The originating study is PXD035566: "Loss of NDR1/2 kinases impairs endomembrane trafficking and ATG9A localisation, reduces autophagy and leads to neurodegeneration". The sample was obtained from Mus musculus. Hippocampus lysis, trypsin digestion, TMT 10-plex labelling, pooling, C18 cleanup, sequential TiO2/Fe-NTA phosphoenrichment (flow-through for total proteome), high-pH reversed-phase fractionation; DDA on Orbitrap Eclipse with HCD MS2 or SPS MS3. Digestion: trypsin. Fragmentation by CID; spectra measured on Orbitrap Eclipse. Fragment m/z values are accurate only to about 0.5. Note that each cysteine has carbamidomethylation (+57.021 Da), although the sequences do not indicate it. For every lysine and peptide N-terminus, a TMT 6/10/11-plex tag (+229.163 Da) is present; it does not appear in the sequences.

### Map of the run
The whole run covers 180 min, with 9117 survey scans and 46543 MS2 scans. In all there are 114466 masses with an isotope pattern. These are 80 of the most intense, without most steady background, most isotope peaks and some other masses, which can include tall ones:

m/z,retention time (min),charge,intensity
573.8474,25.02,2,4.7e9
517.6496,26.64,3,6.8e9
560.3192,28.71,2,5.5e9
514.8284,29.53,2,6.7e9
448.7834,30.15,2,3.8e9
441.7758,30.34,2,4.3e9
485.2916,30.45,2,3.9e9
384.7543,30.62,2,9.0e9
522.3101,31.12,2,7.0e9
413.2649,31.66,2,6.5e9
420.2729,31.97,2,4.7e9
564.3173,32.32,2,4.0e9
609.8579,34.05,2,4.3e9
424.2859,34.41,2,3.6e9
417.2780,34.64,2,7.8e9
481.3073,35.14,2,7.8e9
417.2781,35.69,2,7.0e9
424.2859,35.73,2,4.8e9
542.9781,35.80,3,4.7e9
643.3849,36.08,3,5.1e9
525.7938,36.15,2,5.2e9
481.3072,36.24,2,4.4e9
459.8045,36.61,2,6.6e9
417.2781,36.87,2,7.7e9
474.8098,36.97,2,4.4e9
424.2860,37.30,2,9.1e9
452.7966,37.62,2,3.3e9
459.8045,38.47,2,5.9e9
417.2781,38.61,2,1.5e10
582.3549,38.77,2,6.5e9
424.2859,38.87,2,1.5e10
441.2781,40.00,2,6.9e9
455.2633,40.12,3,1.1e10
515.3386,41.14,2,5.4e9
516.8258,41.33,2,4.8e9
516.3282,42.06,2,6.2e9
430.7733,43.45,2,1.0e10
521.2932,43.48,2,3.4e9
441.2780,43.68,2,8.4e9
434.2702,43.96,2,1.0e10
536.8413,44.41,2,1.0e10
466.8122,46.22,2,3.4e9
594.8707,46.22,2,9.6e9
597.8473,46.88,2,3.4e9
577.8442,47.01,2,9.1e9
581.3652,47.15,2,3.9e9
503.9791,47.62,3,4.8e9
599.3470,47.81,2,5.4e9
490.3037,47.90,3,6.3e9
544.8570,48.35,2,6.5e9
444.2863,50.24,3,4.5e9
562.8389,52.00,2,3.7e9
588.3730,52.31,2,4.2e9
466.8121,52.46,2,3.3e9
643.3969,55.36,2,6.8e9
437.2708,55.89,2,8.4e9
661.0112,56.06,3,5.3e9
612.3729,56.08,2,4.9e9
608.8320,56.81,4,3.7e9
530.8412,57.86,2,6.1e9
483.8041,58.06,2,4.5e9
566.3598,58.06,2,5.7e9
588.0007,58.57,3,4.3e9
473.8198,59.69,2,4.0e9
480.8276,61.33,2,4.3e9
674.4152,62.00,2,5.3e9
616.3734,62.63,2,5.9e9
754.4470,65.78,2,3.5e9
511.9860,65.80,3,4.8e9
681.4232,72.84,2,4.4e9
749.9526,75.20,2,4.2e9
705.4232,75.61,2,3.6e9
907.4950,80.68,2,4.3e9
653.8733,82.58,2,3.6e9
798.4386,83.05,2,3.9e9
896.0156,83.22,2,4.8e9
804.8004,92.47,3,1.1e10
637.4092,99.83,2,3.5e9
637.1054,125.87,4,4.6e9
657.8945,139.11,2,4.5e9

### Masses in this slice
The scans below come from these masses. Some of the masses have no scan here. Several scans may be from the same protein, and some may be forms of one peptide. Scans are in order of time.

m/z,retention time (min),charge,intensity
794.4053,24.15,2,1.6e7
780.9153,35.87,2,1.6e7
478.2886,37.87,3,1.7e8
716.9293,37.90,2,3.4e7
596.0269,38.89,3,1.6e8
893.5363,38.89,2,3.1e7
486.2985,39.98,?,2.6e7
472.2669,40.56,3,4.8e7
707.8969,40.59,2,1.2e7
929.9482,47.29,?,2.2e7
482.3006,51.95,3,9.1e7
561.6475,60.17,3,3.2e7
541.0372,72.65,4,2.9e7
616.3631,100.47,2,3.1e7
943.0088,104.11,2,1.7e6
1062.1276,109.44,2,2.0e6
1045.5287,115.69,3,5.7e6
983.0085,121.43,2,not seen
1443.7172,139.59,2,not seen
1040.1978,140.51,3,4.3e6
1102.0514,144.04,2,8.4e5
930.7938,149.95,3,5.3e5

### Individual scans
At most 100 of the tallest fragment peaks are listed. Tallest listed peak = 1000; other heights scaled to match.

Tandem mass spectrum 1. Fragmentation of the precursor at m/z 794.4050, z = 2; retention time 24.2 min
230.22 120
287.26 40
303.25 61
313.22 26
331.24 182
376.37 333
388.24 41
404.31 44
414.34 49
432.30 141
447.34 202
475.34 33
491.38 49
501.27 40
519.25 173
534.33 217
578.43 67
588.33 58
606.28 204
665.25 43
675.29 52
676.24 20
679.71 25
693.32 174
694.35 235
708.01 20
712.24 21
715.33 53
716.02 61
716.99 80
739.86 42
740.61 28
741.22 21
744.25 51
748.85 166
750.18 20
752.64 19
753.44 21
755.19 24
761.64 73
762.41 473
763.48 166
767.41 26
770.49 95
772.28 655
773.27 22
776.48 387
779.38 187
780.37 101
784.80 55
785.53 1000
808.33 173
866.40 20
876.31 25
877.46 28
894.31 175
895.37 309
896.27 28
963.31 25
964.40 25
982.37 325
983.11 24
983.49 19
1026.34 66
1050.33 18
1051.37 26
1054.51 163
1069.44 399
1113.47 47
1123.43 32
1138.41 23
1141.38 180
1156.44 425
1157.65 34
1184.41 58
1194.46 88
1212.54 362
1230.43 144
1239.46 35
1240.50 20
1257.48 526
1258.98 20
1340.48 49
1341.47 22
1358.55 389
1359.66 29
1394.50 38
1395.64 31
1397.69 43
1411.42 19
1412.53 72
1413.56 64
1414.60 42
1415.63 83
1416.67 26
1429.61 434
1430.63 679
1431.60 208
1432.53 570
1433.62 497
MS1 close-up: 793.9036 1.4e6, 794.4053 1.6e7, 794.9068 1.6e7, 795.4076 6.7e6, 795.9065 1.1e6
Putative peptide: TTSSSSNCSAK (99%)
From: Isoform 3 of Echinoderm microtubule-associated protein-like 2 (Eml2, Q7TNG5-3)
Annotated peaks:
| m/z | ion |
|---|---|
| 303.25 | a1+ |
| 331.24 | b1+ |
| 376.37 | y1+ |
| 404.31 | a2+ |
| 414.34 | b2-H2O+ |
| 432.30 | b2+ |
| 447.34 | y2+ |
| 491.38 | a3+ |
| 501.27 | b3-H2O+ |
| 519.25 | b3+ |
| 534.33 | y3+ |
| 578.43 | a4+ |
| 588.33 | b4-H2O+ |
| 606.28 | b4+ |
| 675.29 | b5-H2O+ |
| 693.32 | b5+ |
| 694.35 | y4+ |
| 762.41 | b6-H2O+ |
| 763.48 | b6-H2O+ iso1 |
| 785.53 | p-H2O++ |
| 808.33 | y5+ |
| 866.40 | a7+ |
| 876.31 | b7-H2O+ |
| 894.31 | b7+ |
| 895.37 | y6+ |
| 896.27 | y6+ iso1 |
| 982.37 | y7+ |
| 1051.37 | y8-H2O+ |
| 1054.51 | b8+ |
| 1069.44 | y8+ |
| 1113.47 | a9+ |
| 1123.43 | b9-H2O+ |
| 1138.41 | y9-H2O+ |
| 1141.38 | b9+ |
| 1156.44 | y9+ |
| 1194.46 | b10-H2O+ |
| 1212.54 | b10+ |
| 1239.46 | y10-H2O+ |
| 1257.48 | y10+ |

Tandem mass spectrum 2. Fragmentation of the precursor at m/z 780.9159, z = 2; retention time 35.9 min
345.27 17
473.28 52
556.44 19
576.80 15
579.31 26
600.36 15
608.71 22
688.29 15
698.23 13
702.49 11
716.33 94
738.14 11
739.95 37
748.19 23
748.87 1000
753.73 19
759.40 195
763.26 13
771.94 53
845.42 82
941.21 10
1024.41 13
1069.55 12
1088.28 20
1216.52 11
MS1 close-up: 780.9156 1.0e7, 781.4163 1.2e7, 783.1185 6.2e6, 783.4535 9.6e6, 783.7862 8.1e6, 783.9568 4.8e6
Putative peptide: DFSHPQM(+15.99)PK (99%)
From: T-complex protein 1 subunit epsilon (Cct5, P80316)
Annotated peaks:
| m/z | ion |
|---|---|
| 473.28 | y2+ |
| 579.31 | b3+ |
| 608.71 | y8++ |
| 716.33 | b4+ |
| 748.87 | y4+ |
| 771.94 | p-H2O++ |
| 845.42 | y5+ |

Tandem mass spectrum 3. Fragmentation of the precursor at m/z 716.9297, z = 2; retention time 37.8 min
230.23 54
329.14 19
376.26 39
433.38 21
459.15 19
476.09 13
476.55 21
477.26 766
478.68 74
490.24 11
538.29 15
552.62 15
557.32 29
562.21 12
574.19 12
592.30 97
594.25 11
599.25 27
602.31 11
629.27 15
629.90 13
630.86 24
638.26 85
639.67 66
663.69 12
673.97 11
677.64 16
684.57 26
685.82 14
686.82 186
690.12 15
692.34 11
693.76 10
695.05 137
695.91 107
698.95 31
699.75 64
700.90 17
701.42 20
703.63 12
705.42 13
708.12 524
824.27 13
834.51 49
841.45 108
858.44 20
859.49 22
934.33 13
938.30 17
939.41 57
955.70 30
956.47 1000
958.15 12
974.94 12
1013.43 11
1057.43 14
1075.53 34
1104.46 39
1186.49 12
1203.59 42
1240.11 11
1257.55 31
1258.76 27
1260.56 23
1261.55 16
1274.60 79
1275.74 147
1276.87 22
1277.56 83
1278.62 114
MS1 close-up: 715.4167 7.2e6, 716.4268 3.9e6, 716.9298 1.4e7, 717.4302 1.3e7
Putative peptide: VGGRLEDTK (98%)
From: T-complex protein 1 subunit epsilon (Cct5, P80316)
Annotated peaks:
| m/z | ion |
|---|---|
| 376.26 | y1+ |
| 477.26 | y2+ |
| 478.68 | b7++ |
| 592.30 | y3+ |
| 599.25 | b4+ |
| 708.12 | p-H2O++ |
| 834.51 | y5+ |
| 841.45 | b6+ |
| 939.41 | b7-NH3+ |
| 956.47 | b7+ |
| 1104.46 | y8+ |

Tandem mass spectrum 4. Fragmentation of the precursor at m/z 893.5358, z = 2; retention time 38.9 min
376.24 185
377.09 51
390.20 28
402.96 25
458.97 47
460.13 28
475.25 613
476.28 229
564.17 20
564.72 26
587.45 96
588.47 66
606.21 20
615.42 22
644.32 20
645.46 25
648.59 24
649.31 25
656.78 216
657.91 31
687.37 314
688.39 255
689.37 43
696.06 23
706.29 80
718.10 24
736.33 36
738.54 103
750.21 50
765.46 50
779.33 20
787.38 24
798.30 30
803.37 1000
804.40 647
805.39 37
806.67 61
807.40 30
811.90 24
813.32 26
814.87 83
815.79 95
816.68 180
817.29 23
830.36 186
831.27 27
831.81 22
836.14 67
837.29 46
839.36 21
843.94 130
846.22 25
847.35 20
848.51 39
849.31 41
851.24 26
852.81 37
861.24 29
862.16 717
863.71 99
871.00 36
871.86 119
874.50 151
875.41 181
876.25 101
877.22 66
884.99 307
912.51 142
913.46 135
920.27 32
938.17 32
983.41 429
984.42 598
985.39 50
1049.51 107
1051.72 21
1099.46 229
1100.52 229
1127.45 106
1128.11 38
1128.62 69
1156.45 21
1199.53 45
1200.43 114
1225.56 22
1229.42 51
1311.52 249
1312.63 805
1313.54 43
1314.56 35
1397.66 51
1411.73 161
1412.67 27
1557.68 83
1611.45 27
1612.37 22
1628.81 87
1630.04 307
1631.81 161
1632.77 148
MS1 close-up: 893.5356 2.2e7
Putative peptide: KTDAPQPDVK (99%)
From: Calnexin (Canx, P35564)
Annotated peaks:
| m/z | ion |
|---|---|
| 376.24 | y1+ |
| 377.09 | y1+ iso1 |
| 475.25 | y2+ |
| 476.28 | y2+ iso1 |
| 587.45 | b1+ |
| 687.37 | y4+ |
| 688.39 | b2+ |
| 689.37 | b2+ iso1 |
| 798.30 | y5-NH3+ |
| 803.37 | b3+ |
| 804.40 | b3+ iso1 |
| 874.50 | b4+ |
| 912.51 | y6+ |
| 983.41 | y7+ |
| 1099.46 | b6+ |
| 1199.53 | y9+ |
| 1311.52 | b8+ |

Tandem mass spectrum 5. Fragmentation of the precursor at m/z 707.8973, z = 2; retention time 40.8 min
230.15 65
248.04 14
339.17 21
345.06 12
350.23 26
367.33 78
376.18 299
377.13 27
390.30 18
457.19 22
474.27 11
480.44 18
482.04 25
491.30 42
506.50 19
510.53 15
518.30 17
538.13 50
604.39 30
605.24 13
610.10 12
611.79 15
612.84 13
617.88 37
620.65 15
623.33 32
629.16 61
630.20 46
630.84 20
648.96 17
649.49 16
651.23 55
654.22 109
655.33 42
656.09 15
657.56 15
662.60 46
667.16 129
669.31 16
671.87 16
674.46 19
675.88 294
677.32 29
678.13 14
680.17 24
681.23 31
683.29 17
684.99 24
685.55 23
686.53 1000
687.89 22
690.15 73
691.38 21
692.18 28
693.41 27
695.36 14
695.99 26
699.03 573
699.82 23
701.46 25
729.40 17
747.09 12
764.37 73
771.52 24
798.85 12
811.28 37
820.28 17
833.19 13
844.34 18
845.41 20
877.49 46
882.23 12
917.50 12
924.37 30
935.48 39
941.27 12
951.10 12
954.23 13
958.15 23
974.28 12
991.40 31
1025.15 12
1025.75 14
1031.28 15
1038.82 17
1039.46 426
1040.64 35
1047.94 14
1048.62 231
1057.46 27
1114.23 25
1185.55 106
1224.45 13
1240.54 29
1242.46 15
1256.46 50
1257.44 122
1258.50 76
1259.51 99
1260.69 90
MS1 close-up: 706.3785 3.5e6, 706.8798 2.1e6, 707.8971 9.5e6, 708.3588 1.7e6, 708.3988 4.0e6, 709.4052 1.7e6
Putative peptide: HGNLCLDK (99%)
From: UDP-N-acetylglucosamine--peptide N-acetylglucosaminyltransferase 110 kDa subunit (Ogt, Q8CGY8)
Annotated peaks:
| m/z | ion |
|---|---|
| 339.17 | a1+ |
| 367.33 | b1+ |
| 376.18 | y1+ |
| 377.13 | y1+ iso1 |
| 491.30 | y2+ |
| 538.13 | b3+ |
| 604.39 | y3+ |
| 605.24 | y3+ iso1 |
| 623.33 | a4+ |
| 651.23 | b4+ |
| 699.03 | p-H2O++ |
| 764.37 | y4+ |
| 811.28 | b5+ |
| 877.49 | y5+ |
| 924.37 | b6+ |
| 991.40 | y6+ |
| 1039.46 | b7+ |
| 1040.64 | b7+ iso1 |
| 1048.62 | y7+ |

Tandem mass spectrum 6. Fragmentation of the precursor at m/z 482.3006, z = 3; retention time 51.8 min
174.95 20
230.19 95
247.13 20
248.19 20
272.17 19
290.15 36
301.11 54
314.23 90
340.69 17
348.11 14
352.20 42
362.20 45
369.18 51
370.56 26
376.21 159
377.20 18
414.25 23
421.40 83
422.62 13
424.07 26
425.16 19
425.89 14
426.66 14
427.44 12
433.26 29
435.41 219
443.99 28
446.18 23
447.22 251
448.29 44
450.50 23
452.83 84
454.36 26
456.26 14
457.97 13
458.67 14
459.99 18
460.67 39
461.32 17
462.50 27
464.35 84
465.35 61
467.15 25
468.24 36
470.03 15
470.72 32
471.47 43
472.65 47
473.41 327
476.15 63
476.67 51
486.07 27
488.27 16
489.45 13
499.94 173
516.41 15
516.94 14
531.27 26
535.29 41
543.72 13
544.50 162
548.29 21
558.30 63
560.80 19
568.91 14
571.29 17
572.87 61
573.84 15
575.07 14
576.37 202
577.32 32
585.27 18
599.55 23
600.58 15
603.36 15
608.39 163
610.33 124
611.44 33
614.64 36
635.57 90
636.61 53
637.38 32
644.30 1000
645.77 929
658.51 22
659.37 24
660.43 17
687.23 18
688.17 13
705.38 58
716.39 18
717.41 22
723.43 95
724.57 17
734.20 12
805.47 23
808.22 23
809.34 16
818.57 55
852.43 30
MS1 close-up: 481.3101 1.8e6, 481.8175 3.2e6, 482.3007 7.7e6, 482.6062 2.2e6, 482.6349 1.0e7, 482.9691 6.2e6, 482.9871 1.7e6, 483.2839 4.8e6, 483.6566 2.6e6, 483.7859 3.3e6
Putative peptide: ALGRLEEAK (99%)
From: UDP-N-acetylglucosamine--peptide N-acetylglucosaminyltransferase 110 kDa subunit (Ogt, Q8CGY8)
Annotated peaks:
| m/z | ion |
|---|---|
| 301.11 | b1+ |
| 314.23 | b4++ |
| 376.21 | y1+ |
| 377.20 | y1+ iso1 |
| 414.25 | b2+ |
| 435.41 | b6++ |
| 447.22 | y2+ |
| 448.29 | y2+ iso1 |
| 499.94 | b7++ |
| 535.29 | b8++ |
| 558.30 | y3-H2O+ |
| 572.87 | y8++ |
| 576.37 | y3+ |
| 577.32 | y3+ iso1 |
| 610.33 | b4-NH3+ |
| 611.44 | b4-NH3+ iso1 |
| 705.38 | y4+ |
| 723.43 | b5-NH3+ |
| 724.57 | b5-NH3+ iso1 |
| 818.57 | y5+ |

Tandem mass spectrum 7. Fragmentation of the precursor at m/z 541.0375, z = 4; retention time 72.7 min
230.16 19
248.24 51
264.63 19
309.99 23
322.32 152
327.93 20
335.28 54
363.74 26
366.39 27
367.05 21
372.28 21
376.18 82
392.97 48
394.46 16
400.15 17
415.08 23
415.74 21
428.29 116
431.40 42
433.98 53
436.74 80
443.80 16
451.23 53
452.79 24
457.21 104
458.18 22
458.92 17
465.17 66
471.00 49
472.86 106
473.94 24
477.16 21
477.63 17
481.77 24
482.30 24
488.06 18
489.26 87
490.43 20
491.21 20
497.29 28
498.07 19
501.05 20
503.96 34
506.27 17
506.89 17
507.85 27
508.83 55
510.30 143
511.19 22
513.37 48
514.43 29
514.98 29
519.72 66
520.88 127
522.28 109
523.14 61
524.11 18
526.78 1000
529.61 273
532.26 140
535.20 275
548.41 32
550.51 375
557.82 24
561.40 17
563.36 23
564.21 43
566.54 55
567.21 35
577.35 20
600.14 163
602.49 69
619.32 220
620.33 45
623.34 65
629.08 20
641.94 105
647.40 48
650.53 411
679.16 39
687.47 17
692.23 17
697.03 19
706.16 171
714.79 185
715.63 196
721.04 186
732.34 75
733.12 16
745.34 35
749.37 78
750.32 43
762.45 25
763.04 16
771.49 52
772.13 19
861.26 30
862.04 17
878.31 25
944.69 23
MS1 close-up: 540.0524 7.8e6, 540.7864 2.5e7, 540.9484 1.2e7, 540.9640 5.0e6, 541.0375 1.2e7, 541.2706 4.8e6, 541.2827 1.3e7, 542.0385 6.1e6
Putative peptide: ASCALETVWEDRHK as its M+1 isotope (99%)
From: Isoform 3 of Elongation factor 1-delta (Eef1d, P57776-3) (or a close relative)
Annotated peaks:
| m/z | ion |
|---|---|
| 376.18 | y1+ |
| 457.21 | y5++ |
| 472.86 | b7-H2O++ |
| 513.37 | y2+ |
| 522.28 | b8-H2O++ |
| 550.51 | y6++ |
| 600.14 | y7++ |
| 619.32 | b4+ |
| 620.33 | b4+ iso1 |
| 650.53 | y8++ |
| 714.79 | y9++ |
| 732.34 | b5+ |
| 861.26 | b6+ |

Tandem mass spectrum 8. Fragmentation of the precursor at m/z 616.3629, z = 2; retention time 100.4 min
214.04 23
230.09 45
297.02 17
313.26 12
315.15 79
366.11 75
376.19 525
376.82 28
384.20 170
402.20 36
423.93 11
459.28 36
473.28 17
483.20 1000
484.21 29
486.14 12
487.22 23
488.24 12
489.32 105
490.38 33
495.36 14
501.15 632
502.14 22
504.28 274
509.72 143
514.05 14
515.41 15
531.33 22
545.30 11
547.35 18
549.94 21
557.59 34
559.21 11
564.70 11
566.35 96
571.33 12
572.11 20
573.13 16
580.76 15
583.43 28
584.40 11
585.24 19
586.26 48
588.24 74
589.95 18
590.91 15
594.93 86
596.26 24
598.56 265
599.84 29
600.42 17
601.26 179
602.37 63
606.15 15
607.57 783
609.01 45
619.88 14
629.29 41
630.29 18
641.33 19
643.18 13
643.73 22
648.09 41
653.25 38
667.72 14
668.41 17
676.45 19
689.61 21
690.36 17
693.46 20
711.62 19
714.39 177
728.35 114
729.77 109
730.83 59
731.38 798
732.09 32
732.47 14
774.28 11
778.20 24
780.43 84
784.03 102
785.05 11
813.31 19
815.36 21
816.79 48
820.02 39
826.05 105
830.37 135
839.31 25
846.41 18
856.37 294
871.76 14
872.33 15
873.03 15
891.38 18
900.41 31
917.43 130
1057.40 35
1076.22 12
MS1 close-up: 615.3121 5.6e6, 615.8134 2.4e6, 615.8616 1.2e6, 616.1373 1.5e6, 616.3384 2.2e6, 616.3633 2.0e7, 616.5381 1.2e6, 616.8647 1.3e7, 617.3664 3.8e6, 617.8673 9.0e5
Putative peptide: no confident match

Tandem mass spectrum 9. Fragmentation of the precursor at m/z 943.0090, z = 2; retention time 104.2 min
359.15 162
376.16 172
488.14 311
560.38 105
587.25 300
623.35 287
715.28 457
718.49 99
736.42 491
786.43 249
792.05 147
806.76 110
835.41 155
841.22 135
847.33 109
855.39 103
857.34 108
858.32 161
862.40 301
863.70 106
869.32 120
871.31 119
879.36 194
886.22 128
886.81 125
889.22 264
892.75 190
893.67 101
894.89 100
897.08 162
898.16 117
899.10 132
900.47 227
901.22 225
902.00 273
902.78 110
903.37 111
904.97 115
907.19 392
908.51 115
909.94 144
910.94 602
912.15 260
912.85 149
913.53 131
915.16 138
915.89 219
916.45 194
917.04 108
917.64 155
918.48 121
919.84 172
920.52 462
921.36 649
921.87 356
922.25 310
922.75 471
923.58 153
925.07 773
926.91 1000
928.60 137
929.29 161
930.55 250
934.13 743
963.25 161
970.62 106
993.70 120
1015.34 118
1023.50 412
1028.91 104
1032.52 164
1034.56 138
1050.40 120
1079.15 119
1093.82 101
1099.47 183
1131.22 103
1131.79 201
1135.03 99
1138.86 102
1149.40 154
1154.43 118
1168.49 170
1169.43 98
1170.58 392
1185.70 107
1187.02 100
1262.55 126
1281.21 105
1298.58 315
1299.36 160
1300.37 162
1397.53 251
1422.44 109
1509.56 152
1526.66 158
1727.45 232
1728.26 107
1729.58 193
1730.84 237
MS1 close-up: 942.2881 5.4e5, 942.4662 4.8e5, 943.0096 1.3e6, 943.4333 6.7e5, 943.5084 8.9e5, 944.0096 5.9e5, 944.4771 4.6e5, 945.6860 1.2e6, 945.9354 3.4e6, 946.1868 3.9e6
Putative peptide: EEVQFTSVLCSK (99%)
From: Isoform 2 of FHF complex subunit HOOK-interacting protein 2B (Fhip2b, Q80YR2-2) (or a close relative)
Annotated peaks:
| m/z | ion |
|---|---|
| 359.15 | b1+ |
| 376.16 | y1+ |
| 488.14 | b2+ |
| 587.25 | b3+ |
| 623.35 | y3+ |
| 715.28 | b4+ |
| 736.42 | y4+ |
| 835.41 | y5+ |
| 862.40 | b5+ |
| 934.13 | p-H2O++ |
| 1023.50 | y7+ |
| 1032.52 | b7-H2O+ |
| 1050.40 | b7+ |
| 1170.58 | y8+ |
| 1262.55 | b9+ |
| 1298.58 | y9+ |
| 1526.66 | y11+ |

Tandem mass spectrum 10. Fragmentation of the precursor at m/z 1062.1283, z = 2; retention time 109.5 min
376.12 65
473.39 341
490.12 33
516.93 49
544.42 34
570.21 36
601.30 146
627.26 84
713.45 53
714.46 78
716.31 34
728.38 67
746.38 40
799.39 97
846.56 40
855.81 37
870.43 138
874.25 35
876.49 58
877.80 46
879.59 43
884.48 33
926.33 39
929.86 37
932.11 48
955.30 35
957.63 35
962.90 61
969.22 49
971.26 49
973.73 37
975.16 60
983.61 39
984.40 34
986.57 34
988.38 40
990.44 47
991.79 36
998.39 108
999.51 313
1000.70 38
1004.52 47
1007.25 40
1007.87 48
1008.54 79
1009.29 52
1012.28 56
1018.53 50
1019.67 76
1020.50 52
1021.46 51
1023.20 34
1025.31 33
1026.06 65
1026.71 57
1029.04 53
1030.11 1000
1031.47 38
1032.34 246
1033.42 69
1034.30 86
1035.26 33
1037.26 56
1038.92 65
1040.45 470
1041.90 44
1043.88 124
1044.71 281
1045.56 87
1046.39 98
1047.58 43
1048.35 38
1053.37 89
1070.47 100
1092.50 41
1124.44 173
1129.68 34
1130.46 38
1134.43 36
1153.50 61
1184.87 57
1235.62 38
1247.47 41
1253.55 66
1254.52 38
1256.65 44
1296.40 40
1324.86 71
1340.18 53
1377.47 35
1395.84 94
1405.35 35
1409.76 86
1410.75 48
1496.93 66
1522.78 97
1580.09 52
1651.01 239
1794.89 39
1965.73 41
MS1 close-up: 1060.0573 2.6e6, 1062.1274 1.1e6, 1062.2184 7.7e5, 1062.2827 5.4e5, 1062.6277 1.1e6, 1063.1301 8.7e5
Putative peptide: VAGGLTAAEAPEIIGAPK (99%)
From: Armadillo repeat-containing X-linked protein 2 (Armcx2, Q6A058)
Annotated peaks:
| m/z | ion |
|---|---|
| 376.12 | y1+ |
| 473.39 | y2+ |
| 544.42 | y3+ |
| 601.30 | y4+ |
| 627.26 | b5+ |
| 714.46 | y5+ |
| 728.38 | b6+ |
| 799.39 | b7+ |
| 870.43 | b8+ |
| 999.51 | b9+ |
| 1000.70 | b9+ iso1 |
| 1070.47 | b10+ |
| 1124.44 | y9+ |
| 1235.62 | y10-H2O+ |
| 1253.55 | y10+ |
| 1254.52 | y10+ iso1 |
| 1395.84 | y12+ |
| 1409.76 | b13+ |
| 1410.75 | b13+ iso1 |
| 1522.78 | b14+ |
| 1651.01 | b16+ |
| 1794.89 | y17+ |

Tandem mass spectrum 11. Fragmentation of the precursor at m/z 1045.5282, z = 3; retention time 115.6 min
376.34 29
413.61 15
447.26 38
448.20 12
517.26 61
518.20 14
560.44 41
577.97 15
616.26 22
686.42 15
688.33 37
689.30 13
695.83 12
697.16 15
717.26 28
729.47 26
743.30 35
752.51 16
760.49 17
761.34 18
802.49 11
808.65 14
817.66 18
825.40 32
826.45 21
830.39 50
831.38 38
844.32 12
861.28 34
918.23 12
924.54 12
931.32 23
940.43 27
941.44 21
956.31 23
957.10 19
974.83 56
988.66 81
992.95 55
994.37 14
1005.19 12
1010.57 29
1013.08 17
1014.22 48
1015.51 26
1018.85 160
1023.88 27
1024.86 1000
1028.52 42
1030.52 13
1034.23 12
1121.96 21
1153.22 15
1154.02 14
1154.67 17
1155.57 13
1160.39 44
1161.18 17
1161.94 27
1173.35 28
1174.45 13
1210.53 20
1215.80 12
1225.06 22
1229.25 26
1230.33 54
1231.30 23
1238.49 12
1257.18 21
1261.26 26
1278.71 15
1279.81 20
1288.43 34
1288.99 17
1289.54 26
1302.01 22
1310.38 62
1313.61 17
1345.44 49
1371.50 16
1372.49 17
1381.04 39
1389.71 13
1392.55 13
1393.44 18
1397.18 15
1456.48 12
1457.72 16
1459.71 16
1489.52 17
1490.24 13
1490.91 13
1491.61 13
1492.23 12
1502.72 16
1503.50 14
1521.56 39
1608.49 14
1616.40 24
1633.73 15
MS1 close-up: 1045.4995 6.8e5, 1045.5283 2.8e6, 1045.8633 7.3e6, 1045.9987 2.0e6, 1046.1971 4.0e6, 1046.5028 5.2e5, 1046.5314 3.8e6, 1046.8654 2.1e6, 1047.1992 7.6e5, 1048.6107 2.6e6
Putative peptide: DGDVTITNDGATILSMM(+15.99)DVDHQIAK (60%); DGDVTITNDGATILSM(+15.99)MDVDHQIAK (35%)
From: T-complex protein 1 subunit epsilon (Cct5, P80316)
Annotated peaks (best match):
| m/z | ion |
|---|---|
| 376.34 | y1+ |
| 447.26 | y2+ |
| 448.20 | y2+ iso1 |
| 517.26 | b3+ |
| 518.20 | b3+ iso1 |
| 560.44 | y3+ |
| 616.26 | b4+ |
| 688.33 | y4+ |
| 689.30 | y4+ iso1 |
| 717.26 | b5+ |
| 825.40 | y5+ |
| 826.45 | y5+ iso1 |
| 830.39 | b6+ |
| 931.32 | b7+ |
| 940.43 | y6+ |
| 941.44 | y6+ iso1 |
| 1028.52 | b8-NH3+ |
| 1160.39 | b9+ |

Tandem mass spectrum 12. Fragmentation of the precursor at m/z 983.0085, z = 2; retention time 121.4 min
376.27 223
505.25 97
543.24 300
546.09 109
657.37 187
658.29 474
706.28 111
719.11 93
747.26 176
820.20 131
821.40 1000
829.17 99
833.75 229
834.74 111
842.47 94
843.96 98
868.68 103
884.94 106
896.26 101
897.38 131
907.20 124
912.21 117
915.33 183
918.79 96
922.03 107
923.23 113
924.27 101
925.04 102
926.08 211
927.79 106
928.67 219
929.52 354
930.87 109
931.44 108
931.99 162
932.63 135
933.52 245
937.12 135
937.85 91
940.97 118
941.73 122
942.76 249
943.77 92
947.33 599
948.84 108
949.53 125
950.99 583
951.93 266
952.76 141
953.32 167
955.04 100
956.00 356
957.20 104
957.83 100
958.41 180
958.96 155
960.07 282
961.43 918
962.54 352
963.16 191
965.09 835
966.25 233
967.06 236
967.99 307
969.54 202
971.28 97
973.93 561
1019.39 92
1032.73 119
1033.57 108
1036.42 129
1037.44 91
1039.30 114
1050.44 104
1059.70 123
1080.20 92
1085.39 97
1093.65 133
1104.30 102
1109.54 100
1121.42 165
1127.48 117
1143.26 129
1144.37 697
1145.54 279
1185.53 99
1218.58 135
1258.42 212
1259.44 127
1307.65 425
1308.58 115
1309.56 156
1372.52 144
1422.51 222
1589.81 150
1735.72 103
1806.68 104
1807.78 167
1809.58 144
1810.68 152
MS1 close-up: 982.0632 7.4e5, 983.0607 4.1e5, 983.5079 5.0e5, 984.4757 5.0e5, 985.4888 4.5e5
Putative peptide: VVDDWANDGW(+31.99)GLK (90%)
From: Calnexin (Canx, P35564)
Annotated peaks:
| m/z | ion |
|---|---|
| 376.27 | y1+ |
| 543.24 | b3+ |
| 658.29 | b4+ |
| 821.40 | y5+ |
| 897.38 | b6-H2O+ |
| 915.33 | b6+ |
| 973.93 | p-H2O++ |
| 1050.44 | y7+ |
| 1121.42 | y8+ |
| 1127.48 | b8-NH3+ |
| 1144.37 | b8+ |
| 1145.54 | b8+ iso1 |
| 1307.65 | y9+ |
| 1308.58 | y9+ iso1 |
| 1422.51 | y10+ |
| 1589.81 | b12+ |

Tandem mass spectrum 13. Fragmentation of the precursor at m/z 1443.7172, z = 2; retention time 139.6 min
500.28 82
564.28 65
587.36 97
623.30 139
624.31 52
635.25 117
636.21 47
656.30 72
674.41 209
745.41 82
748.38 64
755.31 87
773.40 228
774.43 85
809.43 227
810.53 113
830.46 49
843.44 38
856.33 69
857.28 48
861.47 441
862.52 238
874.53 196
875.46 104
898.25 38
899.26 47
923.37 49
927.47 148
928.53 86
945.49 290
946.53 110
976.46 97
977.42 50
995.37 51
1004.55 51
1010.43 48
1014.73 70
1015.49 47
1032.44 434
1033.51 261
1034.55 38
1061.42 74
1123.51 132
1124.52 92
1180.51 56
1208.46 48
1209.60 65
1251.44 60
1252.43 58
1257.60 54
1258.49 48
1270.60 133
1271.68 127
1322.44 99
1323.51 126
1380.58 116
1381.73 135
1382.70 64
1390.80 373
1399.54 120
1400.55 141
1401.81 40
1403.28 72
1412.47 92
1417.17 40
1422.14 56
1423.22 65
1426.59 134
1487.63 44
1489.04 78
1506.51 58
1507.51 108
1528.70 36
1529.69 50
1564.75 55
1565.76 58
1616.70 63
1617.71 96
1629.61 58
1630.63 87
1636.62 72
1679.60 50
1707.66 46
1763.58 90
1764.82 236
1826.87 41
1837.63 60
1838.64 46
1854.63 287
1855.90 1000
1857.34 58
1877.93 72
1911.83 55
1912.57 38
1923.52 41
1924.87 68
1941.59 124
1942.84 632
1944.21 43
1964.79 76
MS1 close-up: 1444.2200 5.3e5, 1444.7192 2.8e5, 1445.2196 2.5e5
Putative peptide: AAQSSVTASPQTEEFFDLIASSQSR (99%)
From: G-protein-signaling modulator 1 (Gpsm1, Q6IR34)
Annotated peaks:
| m/z | ion |
|---|---|
| 500.28 | b3+ |
| 564.28 | y5+ |
| 587.36 | b4+ |
| 635.25 | y6+ |
| 636.21 | y6+ iso1 |
| 656.30 | b5-H2O+ |
| 674.41 | b5+ |
| 745.41 | a6+ |
| 748.38 | y7+ |
| 755.31 | b6-H2O+ |
| 773.40 | b6+ |
| 774.43 | b6+ iso1 |
| 843.44 | y8-H2O+ |
| 856.33 | b7-H2O+ |
| 861.47 | y8+ |
| 862.52 | y8+ iso1 |
| 874.53 | b7+ |
| 875.46 | b7+ iso1 |
| 927.47 | b8-H2O+ |
| 945.49 | b8+ |
| 946.53 | b8+ iso1 |
| 976.46 | y9+ |
| 977.42 | y9+ iso1 |
| 1004.55 | a9+ |
| 1032.44 | b9+ |
| 1033.51 | b9+ iso1 |
| 1123.51 | y10+ |
| 1124.52 | y10+ iso1 |
| 1257.60 | b11+ |
| 1258.49 | b11+ iso1 |
| 1270.60 | y11+ |
| 1271.68 | y11+ iso1 |
| 1381.73 | y12-H2O+ |
| 1399.54 | y12+ |
| 1487.63 | b13+ |
| 1528.70 | y13+ |
| 1616.70 | b14+ |
| 1629.61 | y14+ |
| 1763.58 | b15+ |
| 1854.63 | y16+ |
| 1924.87 | y17-NH3+ |

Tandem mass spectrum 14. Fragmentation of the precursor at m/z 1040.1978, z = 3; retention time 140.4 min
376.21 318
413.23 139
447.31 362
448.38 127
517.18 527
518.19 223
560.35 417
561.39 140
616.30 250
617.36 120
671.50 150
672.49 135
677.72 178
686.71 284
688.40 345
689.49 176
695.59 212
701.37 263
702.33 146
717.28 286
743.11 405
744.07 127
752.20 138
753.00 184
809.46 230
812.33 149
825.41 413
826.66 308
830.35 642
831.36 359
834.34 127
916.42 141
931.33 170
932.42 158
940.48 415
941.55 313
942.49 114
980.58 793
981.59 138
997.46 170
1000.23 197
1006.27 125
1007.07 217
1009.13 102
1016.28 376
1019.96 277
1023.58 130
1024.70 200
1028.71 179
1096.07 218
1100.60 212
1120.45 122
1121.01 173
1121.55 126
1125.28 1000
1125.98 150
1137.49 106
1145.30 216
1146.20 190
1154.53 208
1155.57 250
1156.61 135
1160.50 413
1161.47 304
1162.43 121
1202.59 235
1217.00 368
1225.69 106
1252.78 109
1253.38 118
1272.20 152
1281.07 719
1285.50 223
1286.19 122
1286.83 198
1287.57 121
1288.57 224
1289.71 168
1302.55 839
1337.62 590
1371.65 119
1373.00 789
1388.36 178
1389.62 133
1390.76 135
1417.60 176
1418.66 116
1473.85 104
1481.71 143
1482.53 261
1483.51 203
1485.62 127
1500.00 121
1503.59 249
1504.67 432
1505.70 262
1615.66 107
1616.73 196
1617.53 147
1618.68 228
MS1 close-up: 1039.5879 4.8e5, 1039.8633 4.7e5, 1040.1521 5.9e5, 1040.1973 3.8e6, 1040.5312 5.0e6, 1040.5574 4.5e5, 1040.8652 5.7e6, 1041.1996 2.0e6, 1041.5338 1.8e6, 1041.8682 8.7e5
Putative peptide: DGDVTITNDGATILSMMDVDHQIAK (99%)
From: T-complex protein 1 subunit epsilon (Cct5, P80316)
Annotated peaks:
| m/z | ion |
|---|---|
| 376.21 | y1+ |
| 413.23 | y5++ |
| 447.31 | y2+ |
| 448.38 | y2+ iso1 |
| 517.18 | b3+ |
| 518.19 | b3+ iso1 |
| 560.35 | y3+ |
| 561.39 | y3+ iso1 |
| 616.30 | b4+ |
| 617.36 | b4+ iso1 |
| 688.40 | y4+ |
| 689.49 | y4+ iso1 |
| 717.28 | b5+ |
| 743.11 | b13-H2O++ |
| 812.33 | b6-H2O+ |
| 825.41 | y5+ |
| 830.35 | b6+ |
| 831.36 | b6+ iso1 |
| 916.42 | y14++ |
| 940.48 | y6+ |
| 941.55 | y6+ iso1 |
| 1145.30 | y19++ |
| 1154.53 | y8+ |
| 1160.50 | b9+ |
| 1161.47 | b9+ iso1 |
| 1285.50 | y9+ |
| 1288.57 | b11+ |
| 1289.71 | b11+ iso1 |
| 1389.62 | b12+ |
| 1390.76 | b12+ iso1 |
| 1503.59 | y11+ |
| 1616.73 | y12+ |
| 1617.53 | y12+ iso1 |

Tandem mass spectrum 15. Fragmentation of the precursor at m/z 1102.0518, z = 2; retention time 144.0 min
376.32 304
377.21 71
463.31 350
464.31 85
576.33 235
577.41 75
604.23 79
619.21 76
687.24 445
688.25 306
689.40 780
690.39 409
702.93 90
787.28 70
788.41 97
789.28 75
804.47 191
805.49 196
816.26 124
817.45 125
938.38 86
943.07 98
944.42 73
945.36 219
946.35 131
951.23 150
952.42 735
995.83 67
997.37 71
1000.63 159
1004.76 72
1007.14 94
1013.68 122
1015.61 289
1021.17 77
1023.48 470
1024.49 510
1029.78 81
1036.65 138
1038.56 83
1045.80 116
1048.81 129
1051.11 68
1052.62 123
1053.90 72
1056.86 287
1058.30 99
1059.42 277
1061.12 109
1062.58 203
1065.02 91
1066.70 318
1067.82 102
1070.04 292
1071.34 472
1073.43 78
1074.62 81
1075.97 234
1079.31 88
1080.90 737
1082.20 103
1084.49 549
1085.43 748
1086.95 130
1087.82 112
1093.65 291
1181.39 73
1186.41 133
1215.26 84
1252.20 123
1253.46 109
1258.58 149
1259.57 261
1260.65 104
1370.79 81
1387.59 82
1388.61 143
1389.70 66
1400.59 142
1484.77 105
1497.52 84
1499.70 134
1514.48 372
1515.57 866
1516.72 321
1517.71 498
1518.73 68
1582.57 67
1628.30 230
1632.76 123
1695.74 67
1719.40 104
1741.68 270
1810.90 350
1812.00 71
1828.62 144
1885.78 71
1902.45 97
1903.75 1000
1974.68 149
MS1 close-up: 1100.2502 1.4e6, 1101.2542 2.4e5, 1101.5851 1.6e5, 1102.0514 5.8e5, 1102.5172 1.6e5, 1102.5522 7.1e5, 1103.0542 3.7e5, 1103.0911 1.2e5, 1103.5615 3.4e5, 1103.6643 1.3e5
Putative peptide: APSSDEECFFDLLSK (99%)
From: G-protein-signaling modulator 1 (Gpsm1, Q6IR34)
Annotated peaks:
| m/z | ion |
|---|---|
| 376.32 | y1+ |
| 377.21 | y1+ iso1 |
| 463.31 | y2+ |
| 464.31 | y2+ iso1 |
| 576.33 | y3+ |
| 577.41 | y3+ iso1 |
| 687.24 | b5+ |
| 689.40 | y4+ |
| 690.39 | y4+ iso1 |
| 787.28 | y5-NH3+ |
| 788.41 | a6+ |
| 804.47 | y5+ |
| 816.26 | b6+ |
| 945.36 | b7+ |
| 946.35 | b7+ iso1 |
| 952.42 | y14++ |
| 1258.58 | y8+ |
| 1387.59 | y9+ |
| 1499.70 | y10-NH3+ |
| 1514.48 | b11+ |
| 1516.72 | y10+ |
| 1885.78 | y14-NH3+ |

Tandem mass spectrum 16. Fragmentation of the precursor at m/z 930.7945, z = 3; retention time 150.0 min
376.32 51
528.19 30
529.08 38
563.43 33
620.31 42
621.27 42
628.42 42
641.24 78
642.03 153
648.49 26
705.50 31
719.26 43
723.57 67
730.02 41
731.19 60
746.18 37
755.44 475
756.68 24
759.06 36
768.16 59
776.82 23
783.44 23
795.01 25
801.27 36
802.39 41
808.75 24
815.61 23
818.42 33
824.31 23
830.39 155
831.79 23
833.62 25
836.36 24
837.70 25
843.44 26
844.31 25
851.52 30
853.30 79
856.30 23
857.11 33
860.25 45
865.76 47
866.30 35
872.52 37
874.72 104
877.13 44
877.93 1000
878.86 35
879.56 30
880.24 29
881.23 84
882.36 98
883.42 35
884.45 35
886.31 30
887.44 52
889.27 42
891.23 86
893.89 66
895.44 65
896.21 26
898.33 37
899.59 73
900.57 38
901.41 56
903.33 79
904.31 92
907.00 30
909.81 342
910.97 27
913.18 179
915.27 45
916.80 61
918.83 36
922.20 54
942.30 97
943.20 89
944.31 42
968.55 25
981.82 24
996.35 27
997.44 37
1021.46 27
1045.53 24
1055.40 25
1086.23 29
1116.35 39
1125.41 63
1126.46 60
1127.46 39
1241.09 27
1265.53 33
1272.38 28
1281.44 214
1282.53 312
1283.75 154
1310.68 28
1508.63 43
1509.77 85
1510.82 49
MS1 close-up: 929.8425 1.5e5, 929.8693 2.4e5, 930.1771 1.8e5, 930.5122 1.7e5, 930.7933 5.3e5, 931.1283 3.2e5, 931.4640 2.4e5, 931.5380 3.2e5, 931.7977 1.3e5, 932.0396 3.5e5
Putative peptide: M(+15.99)IMFLDELGNVPELPDTTEHSR as its M+1 isotope (65%); MIM(+15.99)FLDELGNVPELPDTTEHSR as its M+1 isotope (10%); M(+15.99)IMFLDELGN(+0.98)VPELPDTTEHSR (10%)
From: Ras GTPase-activating protein 1 (Rasa1, E9PYG6)
Annotated peaks (best match):
| m/z | ion |
|---|---|
| 881.23 | b5+ |
| 942.30 | y8+ |
| 996.35 | b6+ |
| 1055.40 | y9+ |
| 1125.41 | b7+ |
| 1281.44 | y11+ |
| 1508.63 | b11+ |

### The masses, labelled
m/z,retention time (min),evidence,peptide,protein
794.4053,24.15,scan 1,TTSSSSNCSAK,Eml2
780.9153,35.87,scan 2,DFSHPQM(+15.99)PK,Cct5
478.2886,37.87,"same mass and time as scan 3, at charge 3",VGGRLEDTK,Cct5
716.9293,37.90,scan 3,VGGRLEDTK,Cct5
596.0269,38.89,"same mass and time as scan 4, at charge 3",KTDAPQPDVK,Canx
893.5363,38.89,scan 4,KTDAPQPDVK,Canx
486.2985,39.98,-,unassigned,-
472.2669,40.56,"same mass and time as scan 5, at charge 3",HGNLCLDK,Ogt
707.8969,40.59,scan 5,HGNLCLDK,Ogt
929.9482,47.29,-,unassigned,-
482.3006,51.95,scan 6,ALGRLEEAK,Ogt
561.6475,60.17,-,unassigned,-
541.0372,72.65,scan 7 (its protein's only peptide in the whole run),ASCALETVWEDRHK as its M+1 isotope,Eef1d (or a close relative) (rests on one peptide)
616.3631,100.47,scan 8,unassigned,-
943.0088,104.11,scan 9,EEVQFTSVLCSK,Fhip2b (or a close relative)
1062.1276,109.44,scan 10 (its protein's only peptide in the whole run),VAGGLTAAEAPEIIGAPK,Armcx2 (rests on one peptide)
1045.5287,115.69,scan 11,DGDVTITNDGATILSMM(+15.99)DVDHQIAK (site uncertain),Cct5
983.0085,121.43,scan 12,VVDDWANDGW(+31.99)GLK,Canx
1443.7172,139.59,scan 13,AAQSSVTASPQTEEFFDLIASSQSR,Gpsm1
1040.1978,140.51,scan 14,DGDVTITNDGATILSMMDVDHQIAK,Cct5
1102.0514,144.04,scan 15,APSSDEECFFDLLSK,Gpsm1
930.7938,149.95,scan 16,M(+15.99)IMFLDELGNVPELPDTTEHSR as its M+1 isotope (modification uncertain),Rasa1

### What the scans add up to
- Scans 2, 3, 11 and 14: 3 peptides of T-complex protein 1 subunit epsilon (Cct5, P80316). These scans cover residues 65-89, 215-223 and 233-241 of its 541 residues.
- Scans 4 and 12: 2 peptides of Calnexin (Canx, P35564). These scans cover residues 447-459 and 517-526 of its 591 residues.
- Scans 5 and 6: 2 peptides of UDP-N-acetylglucosamine--peptide N-acetylglucosaminyltransferase 110 kDa subunit (Ogt, Q8CGY8). These scans cover residues 169-177 and 527-534 of its 1046 residues.
- Scans 13 and 15: 2 peptides of G-protein-signaling modulator 1 (Gpsm1, Q6IR34). These scans cover residues 488-502 and 535-559 of its 673 residues.